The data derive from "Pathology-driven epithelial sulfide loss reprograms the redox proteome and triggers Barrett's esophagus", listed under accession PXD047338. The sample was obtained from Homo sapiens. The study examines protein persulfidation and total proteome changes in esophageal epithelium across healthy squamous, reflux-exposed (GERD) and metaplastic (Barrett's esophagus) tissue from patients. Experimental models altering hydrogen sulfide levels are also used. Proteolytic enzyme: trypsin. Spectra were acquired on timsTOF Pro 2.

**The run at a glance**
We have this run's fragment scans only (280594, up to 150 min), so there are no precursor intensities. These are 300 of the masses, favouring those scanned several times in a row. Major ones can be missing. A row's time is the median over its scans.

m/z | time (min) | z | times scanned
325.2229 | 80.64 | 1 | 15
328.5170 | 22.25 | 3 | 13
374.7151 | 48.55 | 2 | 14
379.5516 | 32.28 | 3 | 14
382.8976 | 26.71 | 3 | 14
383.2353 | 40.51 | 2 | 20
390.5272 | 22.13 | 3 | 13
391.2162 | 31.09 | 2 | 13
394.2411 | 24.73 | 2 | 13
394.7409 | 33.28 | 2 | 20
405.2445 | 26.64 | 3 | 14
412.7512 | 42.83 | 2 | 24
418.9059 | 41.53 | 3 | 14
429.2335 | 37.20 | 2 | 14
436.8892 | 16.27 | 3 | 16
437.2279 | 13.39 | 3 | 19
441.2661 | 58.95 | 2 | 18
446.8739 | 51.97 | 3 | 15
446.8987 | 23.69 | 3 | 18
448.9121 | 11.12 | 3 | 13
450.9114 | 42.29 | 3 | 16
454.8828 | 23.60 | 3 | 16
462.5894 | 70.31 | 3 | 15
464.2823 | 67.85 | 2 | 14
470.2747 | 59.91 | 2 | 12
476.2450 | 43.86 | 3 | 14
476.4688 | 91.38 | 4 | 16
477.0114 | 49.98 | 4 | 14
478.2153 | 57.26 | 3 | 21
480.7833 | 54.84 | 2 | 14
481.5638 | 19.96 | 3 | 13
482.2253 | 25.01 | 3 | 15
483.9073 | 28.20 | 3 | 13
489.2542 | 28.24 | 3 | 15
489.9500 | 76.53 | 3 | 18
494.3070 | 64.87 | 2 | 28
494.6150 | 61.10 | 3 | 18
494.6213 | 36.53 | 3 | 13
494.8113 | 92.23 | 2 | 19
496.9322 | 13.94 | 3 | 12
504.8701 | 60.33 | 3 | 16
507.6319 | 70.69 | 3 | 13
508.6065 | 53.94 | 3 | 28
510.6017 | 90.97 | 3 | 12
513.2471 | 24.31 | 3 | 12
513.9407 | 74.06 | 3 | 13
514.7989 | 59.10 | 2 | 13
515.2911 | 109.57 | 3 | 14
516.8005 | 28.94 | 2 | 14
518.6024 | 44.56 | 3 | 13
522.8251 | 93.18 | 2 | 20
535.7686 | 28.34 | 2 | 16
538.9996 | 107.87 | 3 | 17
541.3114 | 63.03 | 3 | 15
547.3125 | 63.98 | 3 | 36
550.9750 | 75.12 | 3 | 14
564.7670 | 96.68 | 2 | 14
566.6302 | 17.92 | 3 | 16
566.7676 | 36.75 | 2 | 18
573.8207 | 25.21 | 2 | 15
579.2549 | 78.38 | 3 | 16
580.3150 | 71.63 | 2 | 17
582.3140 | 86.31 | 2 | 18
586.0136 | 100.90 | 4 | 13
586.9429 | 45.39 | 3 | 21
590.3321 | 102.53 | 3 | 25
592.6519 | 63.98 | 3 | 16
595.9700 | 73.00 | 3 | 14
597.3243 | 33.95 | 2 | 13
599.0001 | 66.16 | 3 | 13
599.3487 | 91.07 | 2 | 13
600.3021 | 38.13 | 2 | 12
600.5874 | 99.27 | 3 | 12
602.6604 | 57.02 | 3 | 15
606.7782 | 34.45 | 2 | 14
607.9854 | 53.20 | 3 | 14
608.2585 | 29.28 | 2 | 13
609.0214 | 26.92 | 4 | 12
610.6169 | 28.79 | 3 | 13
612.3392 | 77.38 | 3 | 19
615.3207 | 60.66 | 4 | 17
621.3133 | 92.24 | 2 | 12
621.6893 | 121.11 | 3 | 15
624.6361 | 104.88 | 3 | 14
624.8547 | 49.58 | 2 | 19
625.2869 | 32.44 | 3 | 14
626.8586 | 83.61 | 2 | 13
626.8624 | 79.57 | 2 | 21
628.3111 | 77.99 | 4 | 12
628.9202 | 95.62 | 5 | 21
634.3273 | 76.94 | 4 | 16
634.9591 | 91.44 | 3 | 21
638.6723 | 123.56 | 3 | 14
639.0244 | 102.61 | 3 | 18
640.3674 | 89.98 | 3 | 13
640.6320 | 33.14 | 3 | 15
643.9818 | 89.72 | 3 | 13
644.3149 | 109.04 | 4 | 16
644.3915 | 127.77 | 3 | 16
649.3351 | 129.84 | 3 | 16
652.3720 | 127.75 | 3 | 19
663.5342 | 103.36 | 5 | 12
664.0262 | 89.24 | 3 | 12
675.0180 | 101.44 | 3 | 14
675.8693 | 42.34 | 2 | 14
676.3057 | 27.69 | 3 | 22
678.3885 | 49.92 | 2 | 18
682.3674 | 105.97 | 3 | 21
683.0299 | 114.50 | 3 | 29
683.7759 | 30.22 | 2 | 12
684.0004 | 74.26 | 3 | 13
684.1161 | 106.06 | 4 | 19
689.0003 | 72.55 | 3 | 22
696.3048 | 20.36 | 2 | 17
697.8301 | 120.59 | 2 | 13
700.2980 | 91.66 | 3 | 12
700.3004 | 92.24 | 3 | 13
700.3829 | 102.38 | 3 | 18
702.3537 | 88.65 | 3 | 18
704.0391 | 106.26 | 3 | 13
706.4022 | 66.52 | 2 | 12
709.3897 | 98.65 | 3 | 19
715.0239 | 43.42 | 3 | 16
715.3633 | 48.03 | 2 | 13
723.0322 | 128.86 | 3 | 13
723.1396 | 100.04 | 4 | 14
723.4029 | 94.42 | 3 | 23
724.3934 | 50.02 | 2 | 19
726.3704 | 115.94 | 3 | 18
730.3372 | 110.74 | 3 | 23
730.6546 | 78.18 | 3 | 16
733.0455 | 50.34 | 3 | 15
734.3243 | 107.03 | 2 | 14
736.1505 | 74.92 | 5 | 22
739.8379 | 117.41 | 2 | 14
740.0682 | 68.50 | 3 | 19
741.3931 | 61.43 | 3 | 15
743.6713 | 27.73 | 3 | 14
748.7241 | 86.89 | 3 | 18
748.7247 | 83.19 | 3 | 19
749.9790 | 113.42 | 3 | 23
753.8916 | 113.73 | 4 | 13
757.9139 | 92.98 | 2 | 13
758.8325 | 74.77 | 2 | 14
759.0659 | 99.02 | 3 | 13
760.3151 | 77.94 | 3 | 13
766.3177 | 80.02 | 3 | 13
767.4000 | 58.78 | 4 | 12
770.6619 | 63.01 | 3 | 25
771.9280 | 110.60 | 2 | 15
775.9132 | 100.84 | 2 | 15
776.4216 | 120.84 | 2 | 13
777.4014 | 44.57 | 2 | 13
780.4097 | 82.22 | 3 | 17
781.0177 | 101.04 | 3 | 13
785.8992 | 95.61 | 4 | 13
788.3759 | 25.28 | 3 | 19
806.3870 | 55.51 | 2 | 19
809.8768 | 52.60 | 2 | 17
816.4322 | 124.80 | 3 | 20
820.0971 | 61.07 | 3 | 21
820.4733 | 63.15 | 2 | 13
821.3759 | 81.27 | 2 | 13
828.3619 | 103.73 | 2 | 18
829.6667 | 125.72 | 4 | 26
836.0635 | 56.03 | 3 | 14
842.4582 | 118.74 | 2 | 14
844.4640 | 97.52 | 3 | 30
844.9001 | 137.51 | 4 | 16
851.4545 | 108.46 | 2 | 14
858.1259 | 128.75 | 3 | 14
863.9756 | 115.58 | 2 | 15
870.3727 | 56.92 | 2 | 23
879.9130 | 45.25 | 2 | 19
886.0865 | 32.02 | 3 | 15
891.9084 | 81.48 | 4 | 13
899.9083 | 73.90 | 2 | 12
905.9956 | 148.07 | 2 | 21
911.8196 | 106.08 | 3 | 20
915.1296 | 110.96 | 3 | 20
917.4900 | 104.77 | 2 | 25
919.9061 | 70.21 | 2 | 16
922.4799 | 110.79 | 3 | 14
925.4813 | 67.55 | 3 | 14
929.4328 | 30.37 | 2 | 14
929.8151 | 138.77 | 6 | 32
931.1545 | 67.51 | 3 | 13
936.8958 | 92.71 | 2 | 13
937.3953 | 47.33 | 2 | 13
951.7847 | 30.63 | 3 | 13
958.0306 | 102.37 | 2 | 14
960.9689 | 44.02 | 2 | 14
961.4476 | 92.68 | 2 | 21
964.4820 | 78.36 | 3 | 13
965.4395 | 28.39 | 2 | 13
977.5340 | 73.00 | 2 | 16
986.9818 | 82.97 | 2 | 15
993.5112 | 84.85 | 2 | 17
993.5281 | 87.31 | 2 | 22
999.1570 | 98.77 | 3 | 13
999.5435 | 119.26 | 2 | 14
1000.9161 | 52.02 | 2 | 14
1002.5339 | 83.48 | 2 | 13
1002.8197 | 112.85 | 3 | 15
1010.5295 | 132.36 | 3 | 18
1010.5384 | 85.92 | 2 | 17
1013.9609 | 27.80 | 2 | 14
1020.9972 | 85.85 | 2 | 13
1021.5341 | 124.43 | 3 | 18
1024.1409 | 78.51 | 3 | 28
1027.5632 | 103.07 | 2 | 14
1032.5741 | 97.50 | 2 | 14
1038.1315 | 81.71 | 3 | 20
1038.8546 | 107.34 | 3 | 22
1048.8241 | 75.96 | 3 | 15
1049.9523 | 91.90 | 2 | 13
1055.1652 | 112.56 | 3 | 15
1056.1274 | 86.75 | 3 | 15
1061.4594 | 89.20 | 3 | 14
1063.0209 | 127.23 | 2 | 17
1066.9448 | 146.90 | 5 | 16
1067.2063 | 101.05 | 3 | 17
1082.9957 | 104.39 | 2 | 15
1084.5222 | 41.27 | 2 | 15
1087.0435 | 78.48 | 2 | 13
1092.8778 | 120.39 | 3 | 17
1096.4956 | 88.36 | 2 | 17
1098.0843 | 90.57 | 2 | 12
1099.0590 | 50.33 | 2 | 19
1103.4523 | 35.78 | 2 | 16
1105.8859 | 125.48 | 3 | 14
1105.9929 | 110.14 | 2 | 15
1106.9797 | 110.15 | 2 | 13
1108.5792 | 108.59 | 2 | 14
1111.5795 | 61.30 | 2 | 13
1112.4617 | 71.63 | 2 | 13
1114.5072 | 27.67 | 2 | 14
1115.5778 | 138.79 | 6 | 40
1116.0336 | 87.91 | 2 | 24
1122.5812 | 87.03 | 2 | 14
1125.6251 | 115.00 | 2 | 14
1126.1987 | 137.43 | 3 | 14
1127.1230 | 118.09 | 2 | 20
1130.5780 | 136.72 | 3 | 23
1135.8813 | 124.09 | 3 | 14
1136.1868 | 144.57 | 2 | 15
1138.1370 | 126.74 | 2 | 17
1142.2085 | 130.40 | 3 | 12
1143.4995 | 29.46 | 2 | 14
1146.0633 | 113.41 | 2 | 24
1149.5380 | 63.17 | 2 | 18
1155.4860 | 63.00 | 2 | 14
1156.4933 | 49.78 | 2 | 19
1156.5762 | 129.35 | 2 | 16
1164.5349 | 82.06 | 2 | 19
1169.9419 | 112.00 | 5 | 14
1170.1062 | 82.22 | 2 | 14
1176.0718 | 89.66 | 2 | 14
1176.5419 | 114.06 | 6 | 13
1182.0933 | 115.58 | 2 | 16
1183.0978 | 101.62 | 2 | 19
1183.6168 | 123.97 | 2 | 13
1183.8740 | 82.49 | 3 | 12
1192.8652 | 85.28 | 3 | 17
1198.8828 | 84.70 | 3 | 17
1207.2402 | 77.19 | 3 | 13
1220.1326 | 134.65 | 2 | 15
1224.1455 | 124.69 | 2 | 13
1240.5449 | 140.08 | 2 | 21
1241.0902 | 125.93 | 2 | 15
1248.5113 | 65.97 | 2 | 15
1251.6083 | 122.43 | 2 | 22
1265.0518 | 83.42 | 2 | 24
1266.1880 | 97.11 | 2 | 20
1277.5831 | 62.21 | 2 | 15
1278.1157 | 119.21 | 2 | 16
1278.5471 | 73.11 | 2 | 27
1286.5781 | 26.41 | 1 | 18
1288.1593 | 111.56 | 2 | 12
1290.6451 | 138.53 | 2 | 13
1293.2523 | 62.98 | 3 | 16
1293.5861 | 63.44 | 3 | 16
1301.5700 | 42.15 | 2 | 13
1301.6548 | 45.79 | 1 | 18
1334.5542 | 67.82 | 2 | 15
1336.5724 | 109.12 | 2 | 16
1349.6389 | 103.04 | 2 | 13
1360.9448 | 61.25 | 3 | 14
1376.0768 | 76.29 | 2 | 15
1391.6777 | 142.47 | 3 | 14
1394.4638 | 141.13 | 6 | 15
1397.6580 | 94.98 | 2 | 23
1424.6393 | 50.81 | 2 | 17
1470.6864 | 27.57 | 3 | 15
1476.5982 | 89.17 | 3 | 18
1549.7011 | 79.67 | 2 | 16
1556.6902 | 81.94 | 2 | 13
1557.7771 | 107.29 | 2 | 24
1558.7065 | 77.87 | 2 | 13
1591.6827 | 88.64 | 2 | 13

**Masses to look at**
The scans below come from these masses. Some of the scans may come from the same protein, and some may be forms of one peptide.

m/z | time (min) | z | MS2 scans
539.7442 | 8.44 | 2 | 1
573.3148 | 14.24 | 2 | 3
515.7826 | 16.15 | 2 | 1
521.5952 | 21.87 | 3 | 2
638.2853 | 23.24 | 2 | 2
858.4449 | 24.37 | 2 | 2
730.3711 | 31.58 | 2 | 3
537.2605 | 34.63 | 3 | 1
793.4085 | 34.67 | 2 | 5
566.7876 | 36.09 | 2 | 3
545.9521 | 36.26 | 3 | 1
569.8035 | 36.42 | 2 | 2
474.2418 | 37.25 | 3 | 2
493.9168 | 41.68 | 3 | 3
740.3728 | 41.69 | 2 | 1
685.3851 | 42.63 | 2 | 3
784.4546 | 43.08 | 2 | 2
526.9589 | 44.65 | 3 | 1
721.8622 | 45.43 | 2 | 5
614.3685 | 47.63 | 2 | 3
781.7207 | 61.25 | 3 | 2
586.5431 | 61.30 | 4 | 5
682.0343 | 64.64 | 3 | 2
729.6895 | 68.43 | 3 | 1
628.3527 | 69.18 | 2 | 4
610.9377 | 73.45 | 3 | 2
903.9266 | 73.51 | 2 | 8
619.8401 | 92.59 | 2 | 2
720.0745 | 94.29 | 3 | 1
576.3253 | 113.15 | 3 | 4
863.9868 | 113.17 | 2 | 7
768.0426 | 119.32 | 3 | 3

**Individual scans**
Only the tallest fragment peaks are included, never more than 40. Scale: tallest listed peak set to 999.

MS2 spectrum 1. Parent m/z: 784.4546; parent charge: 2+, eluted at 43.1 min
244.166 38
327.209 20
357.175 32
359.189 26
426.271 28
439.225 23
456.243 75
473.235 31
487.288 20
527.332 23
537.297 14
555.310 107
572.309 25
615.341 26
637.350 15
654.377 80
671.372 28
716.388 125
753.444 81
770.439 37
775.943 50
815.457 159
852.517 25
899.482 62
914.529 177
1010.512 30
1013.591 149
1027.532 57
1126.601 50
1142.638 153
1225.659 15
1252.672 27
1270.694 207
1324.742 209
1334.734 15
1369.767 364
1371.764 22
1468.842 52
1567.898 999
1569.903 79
Marked peaks: 244.166 y2; 357.175 VQE internal; 359.189 y3; 426.271 b4; 456.243 VVQE internal; 473.235 TQKD internal; 487.288 y4; 537.297 b5-H2O; 555.310 b5; 615.341 y5; 637.350 b6-NH3; 654.377 b6; 716.388 y6; 753.444 b7; 775.943 p-NH3(2+); 815.457 y7; 852.517 b8; 914.529 y8; 1013.591 y9; 1142.638 y10; 1252.672 y11-H2O; 1270.694 y11; 1324.742 b12; 1369.767 y12; 1468.842 y13; 1567.898 p
Possible sequences:
* VVVQEVVVTQKDPK, probability 0.99

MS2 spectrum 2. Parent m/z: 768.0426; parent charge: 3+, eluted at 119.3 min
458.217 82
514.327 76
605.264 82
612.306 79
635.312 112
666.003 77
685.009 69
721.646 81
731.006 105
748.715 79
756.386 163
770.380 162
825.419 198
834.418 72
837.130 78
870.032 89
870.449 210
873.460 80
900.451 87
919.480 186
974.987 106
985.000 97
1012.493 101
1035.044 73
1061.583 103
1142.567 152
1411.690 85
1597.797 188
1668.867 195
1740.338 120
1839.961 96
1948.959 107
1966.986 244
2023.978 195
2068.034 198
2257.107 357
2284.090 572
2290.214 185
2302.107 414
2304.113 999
Marked peaks: none
Possible sequences: unidentified

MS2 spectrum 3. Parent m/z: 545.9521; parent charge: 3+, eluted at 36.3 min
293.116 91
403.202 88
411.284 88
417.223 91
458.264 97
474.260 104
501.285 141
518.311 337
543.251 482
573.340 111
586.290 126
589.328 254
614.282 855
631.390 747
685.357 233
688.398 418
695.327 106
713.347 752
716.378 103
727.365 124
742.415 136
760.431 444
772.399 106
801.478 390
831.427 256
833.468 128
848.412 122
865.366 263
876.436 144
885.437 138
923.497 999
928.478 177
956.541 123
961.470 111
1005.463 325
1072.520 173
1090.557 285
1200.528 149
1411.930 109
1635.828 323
Marked peaks: 501.285 y4-NH3; 518.311 y4; 543.251 b5; 586.290 a6; 614.282 b6; 631.390 y5; 713.347 b7; 742.415 y6-H2O; 760.431 y6; 876.436 b8; 923.497 y7; 1005.463 b9
Possible sequences:
* RAAEDAVYELQSKR, probability 0.90
Further peaks fit a co-eluting peptide: AAM(ox)IVNQLSK [z=2] - 403.202 b4; 589.328 y5; 688.398 y6; 801.478 y7

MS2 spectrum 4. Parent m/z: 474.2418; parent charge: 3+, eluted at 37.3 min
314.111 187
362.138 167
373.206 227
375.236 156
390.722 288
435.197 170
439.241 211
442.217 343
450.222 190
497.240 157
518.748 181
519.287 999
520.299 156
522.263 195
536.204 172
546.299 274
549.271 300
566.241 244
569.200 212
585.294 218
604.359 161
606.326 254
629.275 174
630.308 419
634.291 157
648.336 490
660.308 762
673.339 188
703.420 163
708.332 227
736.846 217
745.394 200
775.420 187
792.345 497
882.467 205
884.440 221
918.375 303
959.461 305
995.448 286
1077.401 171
Marked peaks: 375.236 y3; 435.197 b3; 519.287 y5; 630.308 y6-H2O; 648.336 y6; 660.308 b5; 884.440 b7-H2O; 959.461 b8
Possible sequences:
* YRDPQLEGSLSR, probability 0.99

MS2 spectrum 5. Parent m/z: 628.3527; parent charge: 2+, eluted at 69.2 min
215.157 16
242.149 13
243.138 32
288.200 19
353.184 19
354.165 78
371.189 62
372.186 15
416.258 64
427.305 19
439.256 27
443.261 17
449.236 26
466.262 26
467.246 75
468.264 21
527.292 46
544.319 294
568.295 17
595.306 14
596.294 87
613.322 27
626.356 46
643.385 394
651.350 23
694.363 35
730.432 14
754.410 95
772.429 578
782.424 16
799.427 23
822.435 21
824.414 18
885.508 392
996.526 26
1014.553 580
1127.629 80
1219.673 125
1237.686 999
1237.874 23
Marked peaks: 242.149 b2; 288.200 y2; 353.184 b3-H2O; 354.165 b3-NH3; 371.189 b3; 416.258 y3; 443.261 y7(2+); 466.262 b4-H2O; 467.246 b4-NH3; 527.292 y4-NH3; 544.319 y4; 595.306 b5-H2O; 596.294 b5-NH3; 613.322 b5; 626.356 y5-NH3; 643.385 y5; 694.363 b6-H2O; 754.410 y6-H2O; 772.429 y6; 822.435 b7-H2O; 885.508 y7; 996.526 y8-H2O; 1014.553 y8; 1127.629 y9
Possible sequences:
* QLELEVQQLR, probability 0.99

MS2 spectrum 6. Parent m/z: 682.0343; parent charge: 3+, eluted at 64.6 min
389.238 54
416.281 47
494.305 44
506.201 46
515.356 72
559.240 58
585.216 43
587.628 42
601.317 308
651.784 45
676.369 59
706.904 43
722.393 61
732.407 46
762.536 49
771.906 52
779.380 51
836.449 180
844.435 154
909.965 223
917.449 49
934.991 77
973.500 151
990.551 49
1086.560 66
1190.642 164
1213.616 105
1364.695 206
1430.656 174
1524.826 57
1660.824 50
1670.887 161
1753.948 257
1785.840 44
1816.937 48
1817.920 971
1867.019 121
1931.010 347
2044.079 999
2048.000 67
Marked peaks: 389.238 y3; 601.317 y5; 676.369 p-NH3(3+); 706.904 y12(2+); 722.393 b12(2+); 844.435 y7; 973.500 y8; 1086.560 y9; 1524.826 y13-NH3; 1670.887 y14; 1817.920 y15; 1931.010 y16; 2044.079 p
Possible sequences:
* IIM(ox)EEVVKLEKDPDLEK, probability 0.99

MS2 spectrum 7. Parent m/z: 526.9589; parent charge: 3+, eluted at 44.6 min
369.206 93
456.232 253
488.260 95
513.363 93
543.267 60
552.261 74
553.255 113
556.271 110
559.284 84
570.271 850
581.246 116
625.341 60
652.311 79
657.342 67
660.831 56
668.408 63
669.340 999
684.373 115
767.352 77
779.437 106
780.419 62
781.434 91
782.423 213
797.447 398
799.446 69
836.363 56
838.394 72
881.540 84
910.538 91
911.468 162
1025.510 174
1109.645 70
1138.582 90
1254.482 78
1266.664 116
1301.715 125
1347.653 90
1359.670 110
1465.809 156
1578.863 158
Marked peaks: 369.206 y3; 456.232 y4; 552.261 y5-H2O; 553.255 y5-NH3; 570.271 y5; 652.311 y6-NH3; 660.831 y12-NH3(2+); 668.408 b6; 669.340 y6; 779.437 b7-H2O; 780.419 b7-NH3; 782.423 y7; 797.447 b7; 910.538 b8; 911.468 y8; 1025.510 y9; 1138.582 y10; 1266.664 y11; 1465.809 y13; 1578.863 p
Possible sequences:
* LKAQLNELVNSHGR, probability 0.99

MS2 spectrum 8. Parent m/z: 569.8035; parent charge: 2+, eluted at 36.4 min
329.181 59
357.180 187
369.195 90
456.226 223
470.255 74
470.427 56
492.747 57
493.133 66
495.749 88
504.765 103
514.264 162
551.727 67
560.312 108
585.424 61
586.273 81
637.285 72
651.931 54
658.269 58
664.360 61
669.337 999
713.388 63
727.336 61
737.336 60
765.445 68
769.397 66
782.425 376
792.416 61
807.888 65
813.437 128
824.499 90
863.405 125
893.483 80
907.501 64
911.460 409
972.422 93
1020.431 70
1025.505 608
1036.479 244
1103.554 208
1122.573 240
Against scan 7, the neutral mass is about 440.26 Da lighter. The peaks in common include that scan's y4, y6, y7, y8 and y9.
Marked peaks: 329.181 a3; 369.195 y3; 456.226 y4; 470.255 b4; 669.337 y6; 782.425 y7; 911.460 y8; 1025.505 y9
Possible sequences:
* LNELVNSHGR, probability 0.99

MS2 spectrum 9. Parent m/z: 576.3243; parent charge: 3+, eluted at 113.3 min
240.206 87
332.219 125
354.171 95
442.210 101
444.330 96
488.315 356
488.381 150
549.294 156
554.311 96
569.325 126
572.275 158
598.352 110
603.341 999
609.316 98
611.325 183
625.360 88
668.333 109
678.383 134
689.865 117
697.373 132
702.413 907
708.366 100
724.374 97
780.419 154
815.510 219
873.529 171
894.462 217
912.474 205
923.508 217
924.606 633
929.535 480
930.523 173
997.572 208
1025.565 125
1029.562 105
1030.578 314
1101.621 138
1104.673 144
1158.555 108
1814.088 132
Marked peaks: 488.315 y4; 603.341 y5; 609.316 b6-NH3; 702.413 y6; 780.419 b8-H2O; 815.510 y7; 894.462 b10-H2O; 912.474 b10; 929.535 y9; 1025.565 b11; 1030.578 y10; 1101.621 y11
Possible sequences:
* LLEAQAATGGIVDLLSR, probability 0.90

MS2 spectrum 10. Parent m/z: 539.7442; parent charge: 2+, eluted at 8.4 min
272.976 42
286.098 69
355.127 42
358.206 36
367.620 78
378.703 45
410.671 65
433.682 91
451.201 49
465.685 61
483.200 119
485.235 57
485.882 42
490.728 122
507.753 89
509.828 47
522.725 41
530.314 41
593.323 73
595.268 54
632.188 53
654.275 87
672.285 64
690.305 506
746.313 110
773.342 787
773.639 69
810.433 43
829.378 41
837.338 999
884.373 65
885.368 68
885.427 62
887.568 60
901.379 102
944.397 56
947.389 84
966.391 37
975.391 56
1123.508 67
Marked peaks: 451.201 y8-CH4SO(2+); 483.200 y8(2+); 672.285 y6-H2O; 690.305 y6; 773.342 y7-CH4SO; 837.338 y7; 947.389 y8-H2O
Possible sequences:
* LQM(ox)EEDAAR, probability 0.90

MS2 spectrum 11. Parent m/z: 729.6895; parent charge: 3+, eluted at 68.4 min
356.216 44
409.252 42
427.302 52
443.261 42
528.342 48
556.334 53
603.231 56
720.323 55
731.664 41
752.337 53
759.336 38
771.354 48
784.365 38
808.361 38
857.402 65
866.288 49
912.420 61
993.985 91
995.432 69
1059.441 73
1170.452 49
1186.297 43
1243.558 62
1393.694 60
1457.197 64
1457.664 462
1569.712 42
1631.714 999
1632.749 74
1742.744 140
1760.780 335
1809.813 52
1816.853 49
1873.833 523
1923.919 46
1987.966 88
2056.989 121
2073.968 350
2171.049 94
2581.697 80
Marked peaks: 356.216 ILE internal; 528.342 a5; 556.334 b5; 759.336 y13-NH3(2+); 857.402 y7; 993.985 y17(2+); 1631.714 y14; 1742.744 y15-H2O; 1760.780 y15; 1873.833 y16; 2073.968 y18
Possible sequences:
* ISILEPETGKDM(ox)SPYEAYK, probability 0.90

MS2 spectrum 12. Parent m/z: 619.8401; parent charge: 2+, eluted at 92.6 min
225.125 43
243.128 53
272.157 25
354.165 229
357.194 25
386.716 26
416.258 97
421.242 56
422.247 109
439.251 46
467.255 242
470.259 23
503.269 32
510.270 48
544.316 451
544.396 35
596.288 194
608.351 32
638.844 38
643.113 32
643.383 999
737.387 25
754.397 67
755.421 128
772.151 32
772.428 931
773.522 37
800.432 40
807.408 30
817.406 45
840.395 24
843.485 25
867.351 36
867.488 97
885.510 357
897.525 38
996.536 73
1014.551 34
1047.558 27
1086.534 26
Against scan 5, this peptide measures about 17.03 Da lighter. Recurring here: that scan's y3, y4, y5, y6, y7 and y8. Moved by the same mass: that scan's b2 to 225.125, b3 to 354.165, b5 to 596.288.
Marked peaks: 225.125 b2; 354.165 b3; 386.716 y6(2+); 416.258 y3; 470.259 LEVQ internal; 544.316 y4; 596.288 b5; 643.383 y5; 772.428 y6; 867.488 y7-H2O; 885.510 y7; 996.536 y8-H2O; 1014.551 y8
Possible sequences:
* (pyro)-QLELEVQQLR, probability 0.99

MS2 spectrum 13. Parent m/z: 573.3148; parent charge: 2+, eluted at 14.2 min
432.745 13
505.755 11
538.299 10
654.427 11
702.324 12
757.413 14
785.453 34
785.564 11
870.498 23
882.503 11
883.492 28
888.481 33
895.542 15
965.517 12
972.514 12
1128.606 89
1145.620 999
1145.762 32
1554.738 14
Marked peaks: 702.324 b6; 888.481 y7; 1145.620 p
Possible sequences:
* KELSEDIRR, probability 0.90

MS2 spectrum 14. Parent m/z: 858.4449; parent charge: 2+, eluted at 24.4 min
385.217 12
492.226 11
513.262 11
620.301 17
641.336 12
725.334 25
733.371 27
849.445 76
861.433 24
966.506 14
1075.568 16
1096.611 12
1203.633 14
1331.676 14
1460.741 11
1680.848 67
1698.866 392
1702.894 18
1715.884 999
Marked peaks: 385.217 b3; 492.226 y4; 641.336 b5; 733.371 y6; 849.445 p-H2O(2+); 861.433 y7; 966.506 b8-NH3; 1075.568 y9; 1096.611 b9; 1203.633 y10; 1331.676 y11; 1715.884 p
Possible sequences:
* QKQQQTLQLQEESK, probability 0.90

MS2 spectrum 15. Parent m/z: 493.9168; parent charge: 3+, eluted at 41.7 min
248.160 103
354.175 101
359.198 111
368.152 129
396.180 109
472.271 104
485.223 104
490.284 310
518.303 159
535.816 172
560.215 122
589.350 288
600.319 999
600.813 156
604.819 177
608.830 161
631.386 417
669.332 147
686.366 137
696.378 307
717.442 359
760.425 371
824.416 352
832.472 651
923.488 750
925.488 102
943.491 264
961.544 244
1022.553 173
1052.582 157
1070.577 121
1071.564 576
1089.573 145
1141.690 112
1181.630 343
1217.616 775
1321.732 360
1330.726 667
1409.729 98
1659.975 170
Compared with scan 3, the neutral mass is about 156.11 Da lighter. Shared peaks include scan 3's y4, y5, y6 and y7.
Marked peaks: 518.303 y4; 604.819 y10(2+); 631.386 y5; 669.332 y11(2+); 760.425 y6; 923.488 y7; 1022.553 y8
Possible sequences:
* AAEDAVYELQSKR, probability 0.99

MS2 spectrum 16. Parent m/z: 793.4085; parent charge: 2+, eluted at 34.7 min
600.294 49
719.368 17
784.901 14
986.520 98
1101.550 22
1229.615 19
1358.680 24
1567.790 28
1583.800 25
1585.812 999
Marked peaks: 600.294 b5; 719.368 y6; 784.901 p-NH3(2+); 986.520 y9; 1101.550 y10; 1229.615 y11; 1358.680 y12; 1585.812 p
Possible sequences:
* KVEQDPGLLQESSR, probability 0.90

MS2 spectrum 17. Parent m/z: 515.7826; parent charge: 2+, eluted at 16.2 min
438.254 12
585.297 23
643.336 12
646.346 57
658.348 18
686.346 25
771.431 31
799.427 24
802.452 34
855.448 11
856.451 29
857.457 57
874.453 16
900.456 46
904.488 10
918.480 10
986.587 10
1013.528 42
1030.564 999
Marked peaks: 585.297 b5; 646.346 y6; 658.348 a6; 686.346 b6; 771.431 a7; 799.427 b7; 802.452 y7; 856.451 b8; 900.456 y8-NH3; 1030.564 p
Possible sequences:
* IDRAETLGR, probability 0.99

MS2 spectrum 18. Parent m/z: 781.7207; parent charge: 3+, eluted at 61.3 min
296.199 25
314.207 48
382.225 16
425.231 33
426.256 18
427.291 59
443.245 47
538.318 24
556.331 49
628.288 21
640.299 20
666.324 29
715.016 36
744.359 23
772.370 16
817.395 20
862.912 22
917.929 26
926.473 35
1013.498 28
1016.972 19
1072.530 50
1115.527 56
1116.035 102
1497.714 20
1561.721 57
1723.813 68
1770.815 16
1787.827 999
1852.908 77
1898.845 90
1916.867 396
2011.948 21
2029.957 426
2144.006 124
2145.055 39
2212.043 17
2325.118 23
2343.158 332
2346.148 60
Compared with scan 11, this peptide measures about 156.09 Da heavier. Recurring here: that scan's b5. Moved by the same mass: that scan's y7 to 1013.498 (y8 here), y14 to 1787.827 (y15 here), y15 to 1916.867 (y16 here), y16 to 2029.957 (y17 here).
Marked peaks: 296.199 b3-H2O; 314.207 b3; 427.291 b4; 538.318 b5-H2O; 556.331 b5; 715.016 y18(3+); 772.370 y13-H2O(2+); 926.473 y7; 1013.498 y8; 1115.527 y19(2+); 1116.035 y19(2+) M+1; 1497.714 b14-NH3; 1561.721 y13; 1770.815 y15-NH3; 1787.827 y15; 1898.845 y16-H2O; 1916.867 y16; 2011.948 y17-H2O; 2029.957 y17; 2212.043 y19-H2O; 2343.158 p
Possible sequences:
* ISILEPETGKDM(ox)SPYEAYKR, probability 0.90

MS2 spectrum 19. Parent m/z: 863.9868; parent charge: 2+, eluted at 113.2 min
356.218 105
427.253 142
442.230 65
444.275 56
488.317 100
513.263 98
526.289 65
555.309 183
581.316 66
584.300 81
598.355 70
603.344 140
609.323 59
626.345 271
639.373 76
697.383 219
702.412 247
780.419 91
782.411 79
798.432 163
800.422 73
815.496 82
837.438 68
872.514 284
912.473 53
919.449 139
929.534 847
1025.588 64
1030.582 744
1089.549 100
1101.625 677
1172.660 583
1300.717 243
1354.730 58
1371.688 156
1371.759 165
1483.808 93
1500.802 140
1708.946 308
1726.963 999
The same neutral mass as scan 9, at another charge and at about the same time. Recurring here: scan 9's b10, y4, y5, y6, y7, y9, y10 and y11.
Marked peaks: 356.218 b3; 427.253 b4; 442.230 LEAQ internal; 488.317 y4; 555.309 b5; 598.355 a6; 603.344 y5; 609.323 b6-NH3; 626.345 b6; 697.383 b7; 702.412 y6; 780.419 b8-H2O; 798.432 b8; 815.496 y7; 837.438 b9-H2O; 872.514 y8; 912.473 b10; 929.534 y9; 1030.582 y10; 1101.625 y11; 1172.660 y12; 1300.717 y13; 1354.730 y14-NH3; 1371.759 y14; 1500.802 y15; 1726.963 p
Possible sequences:
* LLEAQAATGGIVDLLSR, probability 0.99

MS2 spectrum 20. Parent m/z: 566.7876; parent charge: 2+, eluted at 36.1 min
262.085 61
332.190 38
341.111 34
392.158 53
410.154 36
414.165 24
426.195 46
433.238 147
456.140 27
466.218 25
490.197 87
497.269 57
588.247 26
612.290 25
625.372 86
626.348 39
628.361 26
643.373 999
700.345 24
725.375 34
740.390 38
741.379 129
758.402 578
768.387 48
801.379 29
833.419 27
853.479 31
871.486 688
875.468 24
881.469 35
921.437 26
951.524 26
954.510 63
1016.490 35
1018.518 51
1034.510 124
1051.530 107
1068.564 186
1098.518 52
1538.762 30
Marked peaks: 262.085 b2; 332.190 y3; 426.195 b4-CH4SO; 433.238 y4; 490.197 b4; 497.269 PITGQ internal; 625.372 y6-H2O; 626.348 y6-NH3; 643.373 y6; 740.390 y7-H2O; 741.379 y7-NH3; 758.402 y7; 801.379 b7; 853.479 y8-H2O; 871.486 y8; 1018.518 y9
Possible sequences:
* NM(ox)LDPITGQK, probability 0.99

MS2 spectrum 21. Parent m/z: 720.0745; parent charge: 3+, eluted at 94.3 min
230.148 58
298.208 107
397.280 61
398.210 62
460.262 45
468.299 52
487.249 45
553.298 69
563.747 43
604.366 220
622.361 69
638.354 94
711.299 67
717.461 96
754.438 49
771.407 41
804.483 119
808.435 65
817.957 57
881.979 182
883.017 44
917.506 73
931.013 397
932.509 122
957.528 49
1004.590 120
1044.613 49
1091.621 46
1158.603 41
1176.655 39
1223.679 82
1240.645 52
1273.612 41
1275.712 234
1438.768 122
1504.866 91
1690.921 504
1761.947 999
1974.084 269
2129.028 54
Marked peaks: 230.148 TK internal; 298.208 b3; 397.280 b4; 604.366 y6; 638.354 y13(2+); 717.461 y7; 804.483 y8; 808.435 y16-H2O(2+); 931.013 y19(2+); 1004.590 y10; 1091.621 y11; 1223.679 b13-H2O; 1275.712 y13; 1504.866 y15; 1690.921 y17; 1761.947 y18; 1974.084 y20
Possible sequences:
* ALLVAGETKPSSSLSIGSIISK, probability 0.99

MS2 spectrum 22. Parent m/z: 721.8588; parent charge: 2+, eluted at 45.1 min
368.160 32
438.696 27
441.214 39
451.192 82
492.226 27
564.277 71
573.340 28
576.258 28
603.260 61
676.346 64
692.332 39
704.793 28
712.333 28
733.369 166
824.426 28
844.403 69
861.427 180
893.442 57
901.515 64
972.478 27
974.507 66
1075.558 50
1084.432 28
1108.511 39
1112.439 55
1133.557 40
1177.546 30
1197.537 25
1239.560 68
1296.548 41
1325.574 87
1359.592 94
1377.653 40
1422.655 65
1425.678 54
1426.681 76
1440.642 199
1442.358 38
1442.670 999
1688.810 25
Relative to scan 14, this peptide measures about 273.17 Da lighter. The peaks in common include scan 14's y4, y6, y7 and y9.
Marked peaks: 451.192 b4-H2O; 492.226 y4; 564.277 b5-H2O; 603.260 y5-NH3; 692.332 b6-H2O; 733.369 y6; 844.403 y7-NH3; 861.427 y7; 974.507 y8; 1075.558 y9
Possible sequences:
* (pyro)-QQQTLQLQEESK, probability 0.90

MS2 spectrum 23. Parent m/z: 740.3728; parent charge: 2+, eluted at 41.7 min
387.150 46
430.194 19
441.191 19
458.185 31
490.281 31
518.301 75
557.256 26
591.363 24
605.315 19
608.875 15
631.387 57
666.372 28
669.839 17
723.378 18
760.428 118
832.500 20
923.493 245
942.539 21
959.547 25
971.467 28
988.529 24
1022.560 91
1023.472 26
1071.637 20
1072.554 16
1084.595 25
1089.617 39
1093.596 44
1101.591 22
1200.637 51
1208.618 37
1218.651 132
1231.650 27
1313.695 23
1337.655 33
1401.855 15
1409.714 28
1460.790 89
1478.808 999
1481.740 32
Same neutral mass as scan 15, in a different charge state and at about the same time. The peaks in common include that scan's y4, y5, y6, y7 and y8.
Marked peaks: 387.150 b4; 430.194 a5; 458.185 b5; 518.301 y4; 557.256 b6; 631.387 y5; 760.428 y6; 923.493 y7; 1022.560 y8; 1093.596 y9; 1208.618 y10; 1337.655 y11
Possible sequences:
* AAEDAVYELQSKR, probability 0.99

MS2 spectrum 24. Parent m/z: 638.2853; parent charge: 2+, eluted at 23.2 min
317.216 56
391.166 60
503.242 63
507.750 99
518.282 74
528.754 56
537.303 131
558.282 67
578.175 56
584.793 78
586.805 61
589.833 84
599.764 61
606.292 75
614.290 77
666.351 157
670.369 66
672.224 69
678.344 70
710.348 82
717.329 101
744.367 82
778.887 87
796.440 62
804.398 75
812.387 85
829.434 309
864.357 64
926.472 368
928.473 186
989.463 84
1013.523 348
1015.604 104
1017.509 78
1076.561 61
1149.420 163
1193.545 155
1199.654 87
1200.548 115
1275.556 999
Marked peaks: 606.292 p-CH4SO(2+); 666.351 y5; 812.387 y6-NH3; 829.434 y6; 926.472 y7; 1013.523 y8
Possible sequences:
* DM(ox)SPYEAYKR, probability 0.90

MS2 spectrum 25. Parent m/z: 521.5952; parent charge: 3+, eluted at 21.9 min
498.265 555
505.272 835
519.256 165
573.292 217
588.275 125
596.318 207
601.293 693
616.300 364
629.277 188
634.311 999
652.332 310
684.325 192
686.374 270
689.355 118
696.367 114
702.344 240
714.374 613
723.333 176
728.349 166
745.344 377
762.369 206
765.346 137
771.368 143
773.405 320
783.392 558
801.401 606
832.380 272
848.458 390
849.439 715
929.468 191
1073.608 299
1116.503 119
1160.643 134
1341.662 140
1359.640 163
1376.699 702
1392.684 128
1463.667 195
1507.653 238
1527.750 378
Marked peaks: 505.272 y4; 601.293 b5; 616.300 y5-H2O; 634.311 y5; 696.367 b6-H2O; 714.374 b6; 745.344 y6-NH3; 762.369 y6; 783.392 b7-H2O; 801.401 b7; 832.380 y7-NH3; 929.468 b8; 1359.640 y11-NH3
Possible sequences:
* VSREELSQETQTR, probability 0.99
Further peaks fit a co-eluting peptide: ANESSPKPVGPPPER [z=3] - 498.265 y4; 848.458 y8; 1073.608 y10; 1160.643 y11

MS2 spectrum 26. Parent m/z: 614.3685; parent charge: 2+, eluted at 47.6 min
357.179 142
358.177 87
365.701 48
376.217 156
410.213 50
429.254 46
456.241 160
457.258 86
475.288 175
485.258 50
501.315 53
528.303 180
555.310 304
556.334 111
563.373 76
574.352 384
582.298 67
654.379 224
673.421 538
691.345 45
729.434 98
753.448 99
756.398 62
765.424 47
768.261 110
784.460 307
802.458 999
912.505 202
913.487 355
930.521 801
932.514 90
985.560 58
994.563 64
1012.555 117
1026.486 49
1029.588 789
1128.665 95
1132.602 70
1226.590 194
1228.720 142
Against scan 1, this peptide measures about 340.17 Da lighter. The peaks in common include scan 1's b5, b6 and b7. Moved by the same mass: that scan's y6 to 376.217 (y3 here), y7 to 475.288 (y4 here), y8 to 574.352 (y5 here), y9 to 673.421 (y6 here), y10 to 802.458 (y7 here).
Marked peaks: 376.217 y3; 456.241 VVQE internal; 475.288 y4; 555.310 b5; 574.352 y5; 654.379 b6; 673.421 y6; 753.448 b7; 784.460 y7-H2O; 802.458 y7; 912.505 y8-H2O; 913.487 y8-NH3; 930.521 y8; 1012.555 y9-NH3; 1029.588 y9; 1128.665 y10
Possible sequences:
* VVVQEVVVTQK, probability 0.99

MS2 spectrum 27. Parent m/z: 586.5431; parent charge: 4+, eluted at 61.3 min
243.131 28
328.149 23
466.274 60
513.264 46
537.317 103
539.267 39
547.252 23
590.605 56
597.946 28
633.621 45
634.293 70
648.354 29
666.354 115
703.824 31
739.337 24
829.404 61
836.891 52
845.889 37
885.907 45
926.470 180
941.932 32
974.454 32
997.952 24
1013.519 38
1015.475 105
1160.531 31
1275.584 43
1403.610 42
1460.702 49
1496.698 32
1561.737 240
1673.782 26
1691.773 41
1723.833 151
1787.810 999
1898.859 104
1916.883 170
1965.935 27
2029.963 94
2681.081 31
Same neutral mass as scan 18, at another charge and at about the same time. Recurring here: scan 18's y7, y8, y13, y15, y16 and y17.
Marked peaks: 243.131 LE internal; 328.149 PET internal; 466.274 y3; 513.264 PETGK internal; 537.317 y4; 648.354 y5-H2O; 666.354 y5; 829.404 y6; 836.891 y14-H2O(2+); 845.889 y14(2+); 885.907 y15-NH3(2+); 926.470 y7; 1013.519 y8; 1015.475 y17(2+); 1160.531 y9; 1275.584 y10; 1460.702 y12; 1561.737 y13; 1723.833 y15-CH4SO; 1787.810 y15; 1898.859 y16-H2O; 1916.883 y16; 2029.963 y17
Possible sequences:
* ISILEPETGKDM(ox)SPYEAYKR, probability 0.99

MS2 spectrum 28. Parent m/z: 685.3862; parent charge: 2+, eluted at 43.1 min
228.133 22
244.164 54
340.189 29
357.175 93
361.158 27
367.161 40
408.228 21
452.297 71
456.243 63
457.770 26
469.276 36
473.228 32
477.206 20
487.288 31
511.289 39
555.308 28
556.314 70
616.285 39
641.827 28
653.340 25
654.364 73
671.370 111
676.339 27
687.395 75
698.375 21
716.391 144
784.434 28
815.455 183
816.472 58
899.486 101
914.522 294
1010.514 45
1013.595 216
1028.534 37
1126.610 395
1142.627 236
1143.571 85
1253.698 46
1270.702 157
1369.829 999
Compared with scan 1, this peptide measures about 198.14 Da lighter. The peaks in common include that scan's y2, y4, y6, y7, y8, y9, y10 and y11. Shifted by that mass: scan 1's b4 to 228.133 (b2 here), b5 to 357.175 (b3 here), b6 to 456.243 (b4 here), b7 to 555.308 (b5 here), b12 to 1126.610 (b10 here).
Marked peaks: 228.133 b2; 244.164 y2; 357.175 b3; 408.228 y7(2+); 456.243 b4; 457.770 y8(2+); 469.276 y4-H2O; 487.288 y4; 555.308 b5; 698.375 y6-H2O; 716.391 y6; 815.455 y7; 914.522 y8; 1013.595 y9; 1126.610 b10; 1142.627 y10; 1253.698 y11-NH3; 1270.702 y11
Possible sequences:
* VQEVVVTQKDPK, probability 0.99

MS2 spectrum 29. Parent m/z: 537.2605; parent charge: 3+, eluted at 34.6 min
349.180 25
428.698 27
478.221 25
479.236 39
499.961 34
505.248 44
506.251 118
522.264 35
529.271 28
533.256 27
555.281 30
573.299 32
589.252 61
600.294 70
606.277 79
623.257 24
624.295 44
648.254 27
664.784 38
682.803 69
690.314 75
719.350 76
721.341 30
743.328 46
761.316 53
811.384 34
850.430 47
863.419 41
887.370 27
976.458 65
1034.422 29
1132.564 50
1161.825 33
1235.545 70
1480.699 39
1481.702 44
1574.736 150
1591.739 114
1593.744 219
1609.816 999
Marked peaks: none
Possible sequences: none found

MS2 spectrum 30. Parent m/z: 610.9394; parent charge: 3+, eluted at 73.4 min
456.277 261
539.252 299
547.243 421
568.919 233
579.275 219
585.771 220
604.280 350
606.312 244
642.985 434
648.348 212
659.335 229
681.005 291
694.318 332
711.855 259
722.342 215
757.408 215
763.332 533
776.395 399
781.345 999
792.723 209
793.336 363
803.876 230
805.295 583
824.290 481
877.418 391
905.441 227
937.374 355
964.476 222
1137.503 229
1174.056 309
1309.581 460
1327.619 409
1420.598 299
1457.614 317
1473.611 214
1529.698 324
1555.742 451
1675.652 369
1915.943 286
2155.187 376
Marked peaks: 547.243 y4; 694.318 y5; 763.332 y6-H2O; 781.345 y6; 793.336 y13-H2O(2+); 824.290 b8; 877.418 y7-NH3; 937.374 b9; 1137.503 b11
Possible sequences:
* AGVEEQEGLLSFQEDR, carrying an aluminium ion in place of three protons (+23.958 Da) at an undetermined site, probability 0.40

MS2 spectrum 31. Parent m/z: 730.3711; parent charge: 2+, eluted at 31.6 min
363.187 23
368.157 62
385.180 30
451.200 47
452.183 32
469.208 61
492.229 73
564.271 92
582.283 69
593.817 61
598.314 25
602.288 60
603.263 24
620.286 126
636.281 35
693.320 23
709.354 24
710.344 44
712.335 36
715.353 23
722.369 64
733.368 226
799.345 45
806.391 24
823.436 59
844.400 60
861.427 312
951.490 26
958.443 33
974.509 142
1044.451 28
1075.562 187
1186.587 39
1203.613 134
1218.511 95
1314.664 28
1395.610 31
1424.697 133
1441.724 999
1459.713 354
Compared with scan 22, the neutral mass is about 17.02 Da heavier. Recurring here: that scan's y4, y6, y7, y8 and y9.
Marked peaks: 363.187 y3; 368.157 b3-NH3; 385.180 b3; 469.208 b4-NH3; 492.229 y4; 582.283 b5-NH3; 603.263 y5-NH3; 620.286 y5; 709.354 b6-H2O; 710.344 b6-NH3; 715.353 y6-H2O; 733.368 y6; 823.436 b7-NH3; 844.400 y7-NH3; 861.427 y7; 951.490 b8-NH3; 974.509 y8; 1075.562 y9; 1186.587 y10-NH3; 1203.613 y10; 1314.664 y11-NH3
Possible sequences:
* QQQTLQLQEESK, probability 0.99

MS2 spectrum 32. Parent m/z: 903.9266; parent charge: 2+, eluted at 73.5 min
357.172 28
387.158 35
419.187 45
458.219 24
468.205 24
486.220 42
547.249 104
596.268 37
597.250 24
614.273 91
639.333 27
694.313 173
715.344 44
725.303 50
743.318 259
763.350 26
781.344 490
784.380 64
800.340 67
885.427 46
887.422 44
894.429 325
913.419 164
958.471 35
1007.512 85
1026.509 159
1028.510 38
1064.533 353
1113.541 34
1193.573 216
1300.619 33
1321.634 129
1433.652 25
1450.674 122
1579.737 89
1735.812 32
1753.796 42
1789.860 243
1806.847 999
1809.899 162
Marked peaks: 357.172 b4; 419.187 y3; 468.205 b5-H2O; 486.220 b5; 547.249 y4; 596.268 b6-H2O; 597.250 b6-NH3; 614.273 b6; 694.313 y5; 725.303 b7-H2O; 743.318 b7; 781.344 y6; 800.340 b8; 885.427 a9; 894.429 y7; 913.419 b9; 1007.512 y8; 1026.509 b10; 1064.533 y9; 1113.541 b11; 1193.573 y10; 1321.634 y11; 1433.652 y12-NH3; 1450.674 y12; 1735.812 y15; 1806.847 p
Possible sequences:
* AGVEEQEGLLSFQEDR, probability 0.99

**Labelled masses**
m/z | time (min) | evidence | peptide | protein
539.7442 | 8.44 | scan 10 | LQM(ox)EEDAAR | EVPL
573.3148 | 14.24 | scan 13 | KELSEDIRR | EVPL
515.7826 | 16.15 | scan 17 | IDRAETLGR | EVPL
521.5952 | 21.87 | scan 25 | VSREELSQETQTR | EVPL
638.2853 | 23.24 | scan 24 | DM(ox)SPYEAYKR | EVPL
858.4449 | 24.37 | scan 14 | QKQQQTLQLQEESK | EVPL
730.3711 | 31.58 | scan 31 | QQQTLQLQEESK | EVPL
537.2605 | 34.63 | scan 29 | unassigned | -
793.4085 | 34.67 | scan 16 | KVEQDPGLLQESSR | EVPL
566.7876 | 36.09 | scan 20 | NM(ox)LDPITGQK | EVPL
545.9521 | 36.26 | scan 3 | RAAEDAVYELQSKR | EVPL
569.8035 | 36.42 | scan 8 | LNELVNSHGR | EVPL
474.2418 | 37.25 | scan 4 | YRDPQLEGSLSR | EVPL
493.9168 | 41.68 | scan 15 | AAEDAVYELQSKR | EVPL
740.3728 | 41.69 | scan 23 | AAEDAVYELQSKR | EVPL
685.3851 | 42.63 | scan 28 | VQEVVVTQKDPK | EVPL
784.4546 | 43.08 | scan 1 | VVVQEVVVTQKDPK | EVPL
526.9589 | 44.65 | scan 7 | LKAQLNELVNSHGR | EVPL
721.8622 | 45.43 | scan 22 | (pyro)-QQQTLQLQEESK | EVPL
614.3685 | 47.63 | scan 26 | VVVQEVVVTQK | EVPL
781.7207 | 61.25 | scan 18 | ISILEPETGKDM(ox)SPYEAYKR | EVPL
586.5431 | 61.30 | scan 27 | ISILEPETGKDM(ox)SPYEAYKR | EVPL
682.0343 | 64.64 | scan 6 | IIM(ox)EEVVKLEKDPDLEK | EVPL
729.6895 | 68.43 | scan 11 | ISILEPETGKDM(ox)SPYEAYK | EVPL
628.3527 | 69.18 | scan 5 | QLELEVQQLR | EVPL
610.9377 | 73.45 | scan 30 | AGVEEQEGLLSFQEDR + an aluminium ion in place of three protons (+23.958 Da) (site open) (only a guess) | EVPL, if the peptide is right
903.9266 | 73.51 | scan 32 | AGVEEQEGLLSFQEDR | EVPL
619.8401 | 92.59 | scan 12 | (pyro)-QLELEVQQLR | EVPL
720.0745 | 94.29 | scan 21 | ALLVAGETKPSSSLSIGSIISK | EVPL
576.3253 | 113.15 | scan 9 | LLEAQAATGGIVDLLSR | EVPL
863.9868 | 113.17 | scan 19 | LLEAQAATGGIVDLLSR | EVPL
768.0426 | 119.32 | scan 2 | unassigned | -

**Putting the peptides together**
- Scans 1, 3, 4, 5, 6, 7, 8, 9, 10, 11, 12, 13, 14, 15, 16, 17, 18, 19, 20, 21, 22, 23, 24, 25, 26, 27, 28, 31 and 32: 24 peptides of Envoplakin (EVPL, Q92817). These scans cover residues 888-896, 963-974, 1097-1105, 1141-1154, 1273-1286, 1345-1358, 1370-1383, 1404-1429, 1460-1476, 1564-1572, 1605-1618, 1666-1678, 1686-1705, 1777-1798 and 1848-1874 of its 2033 residues. Scan 30 may belong here too.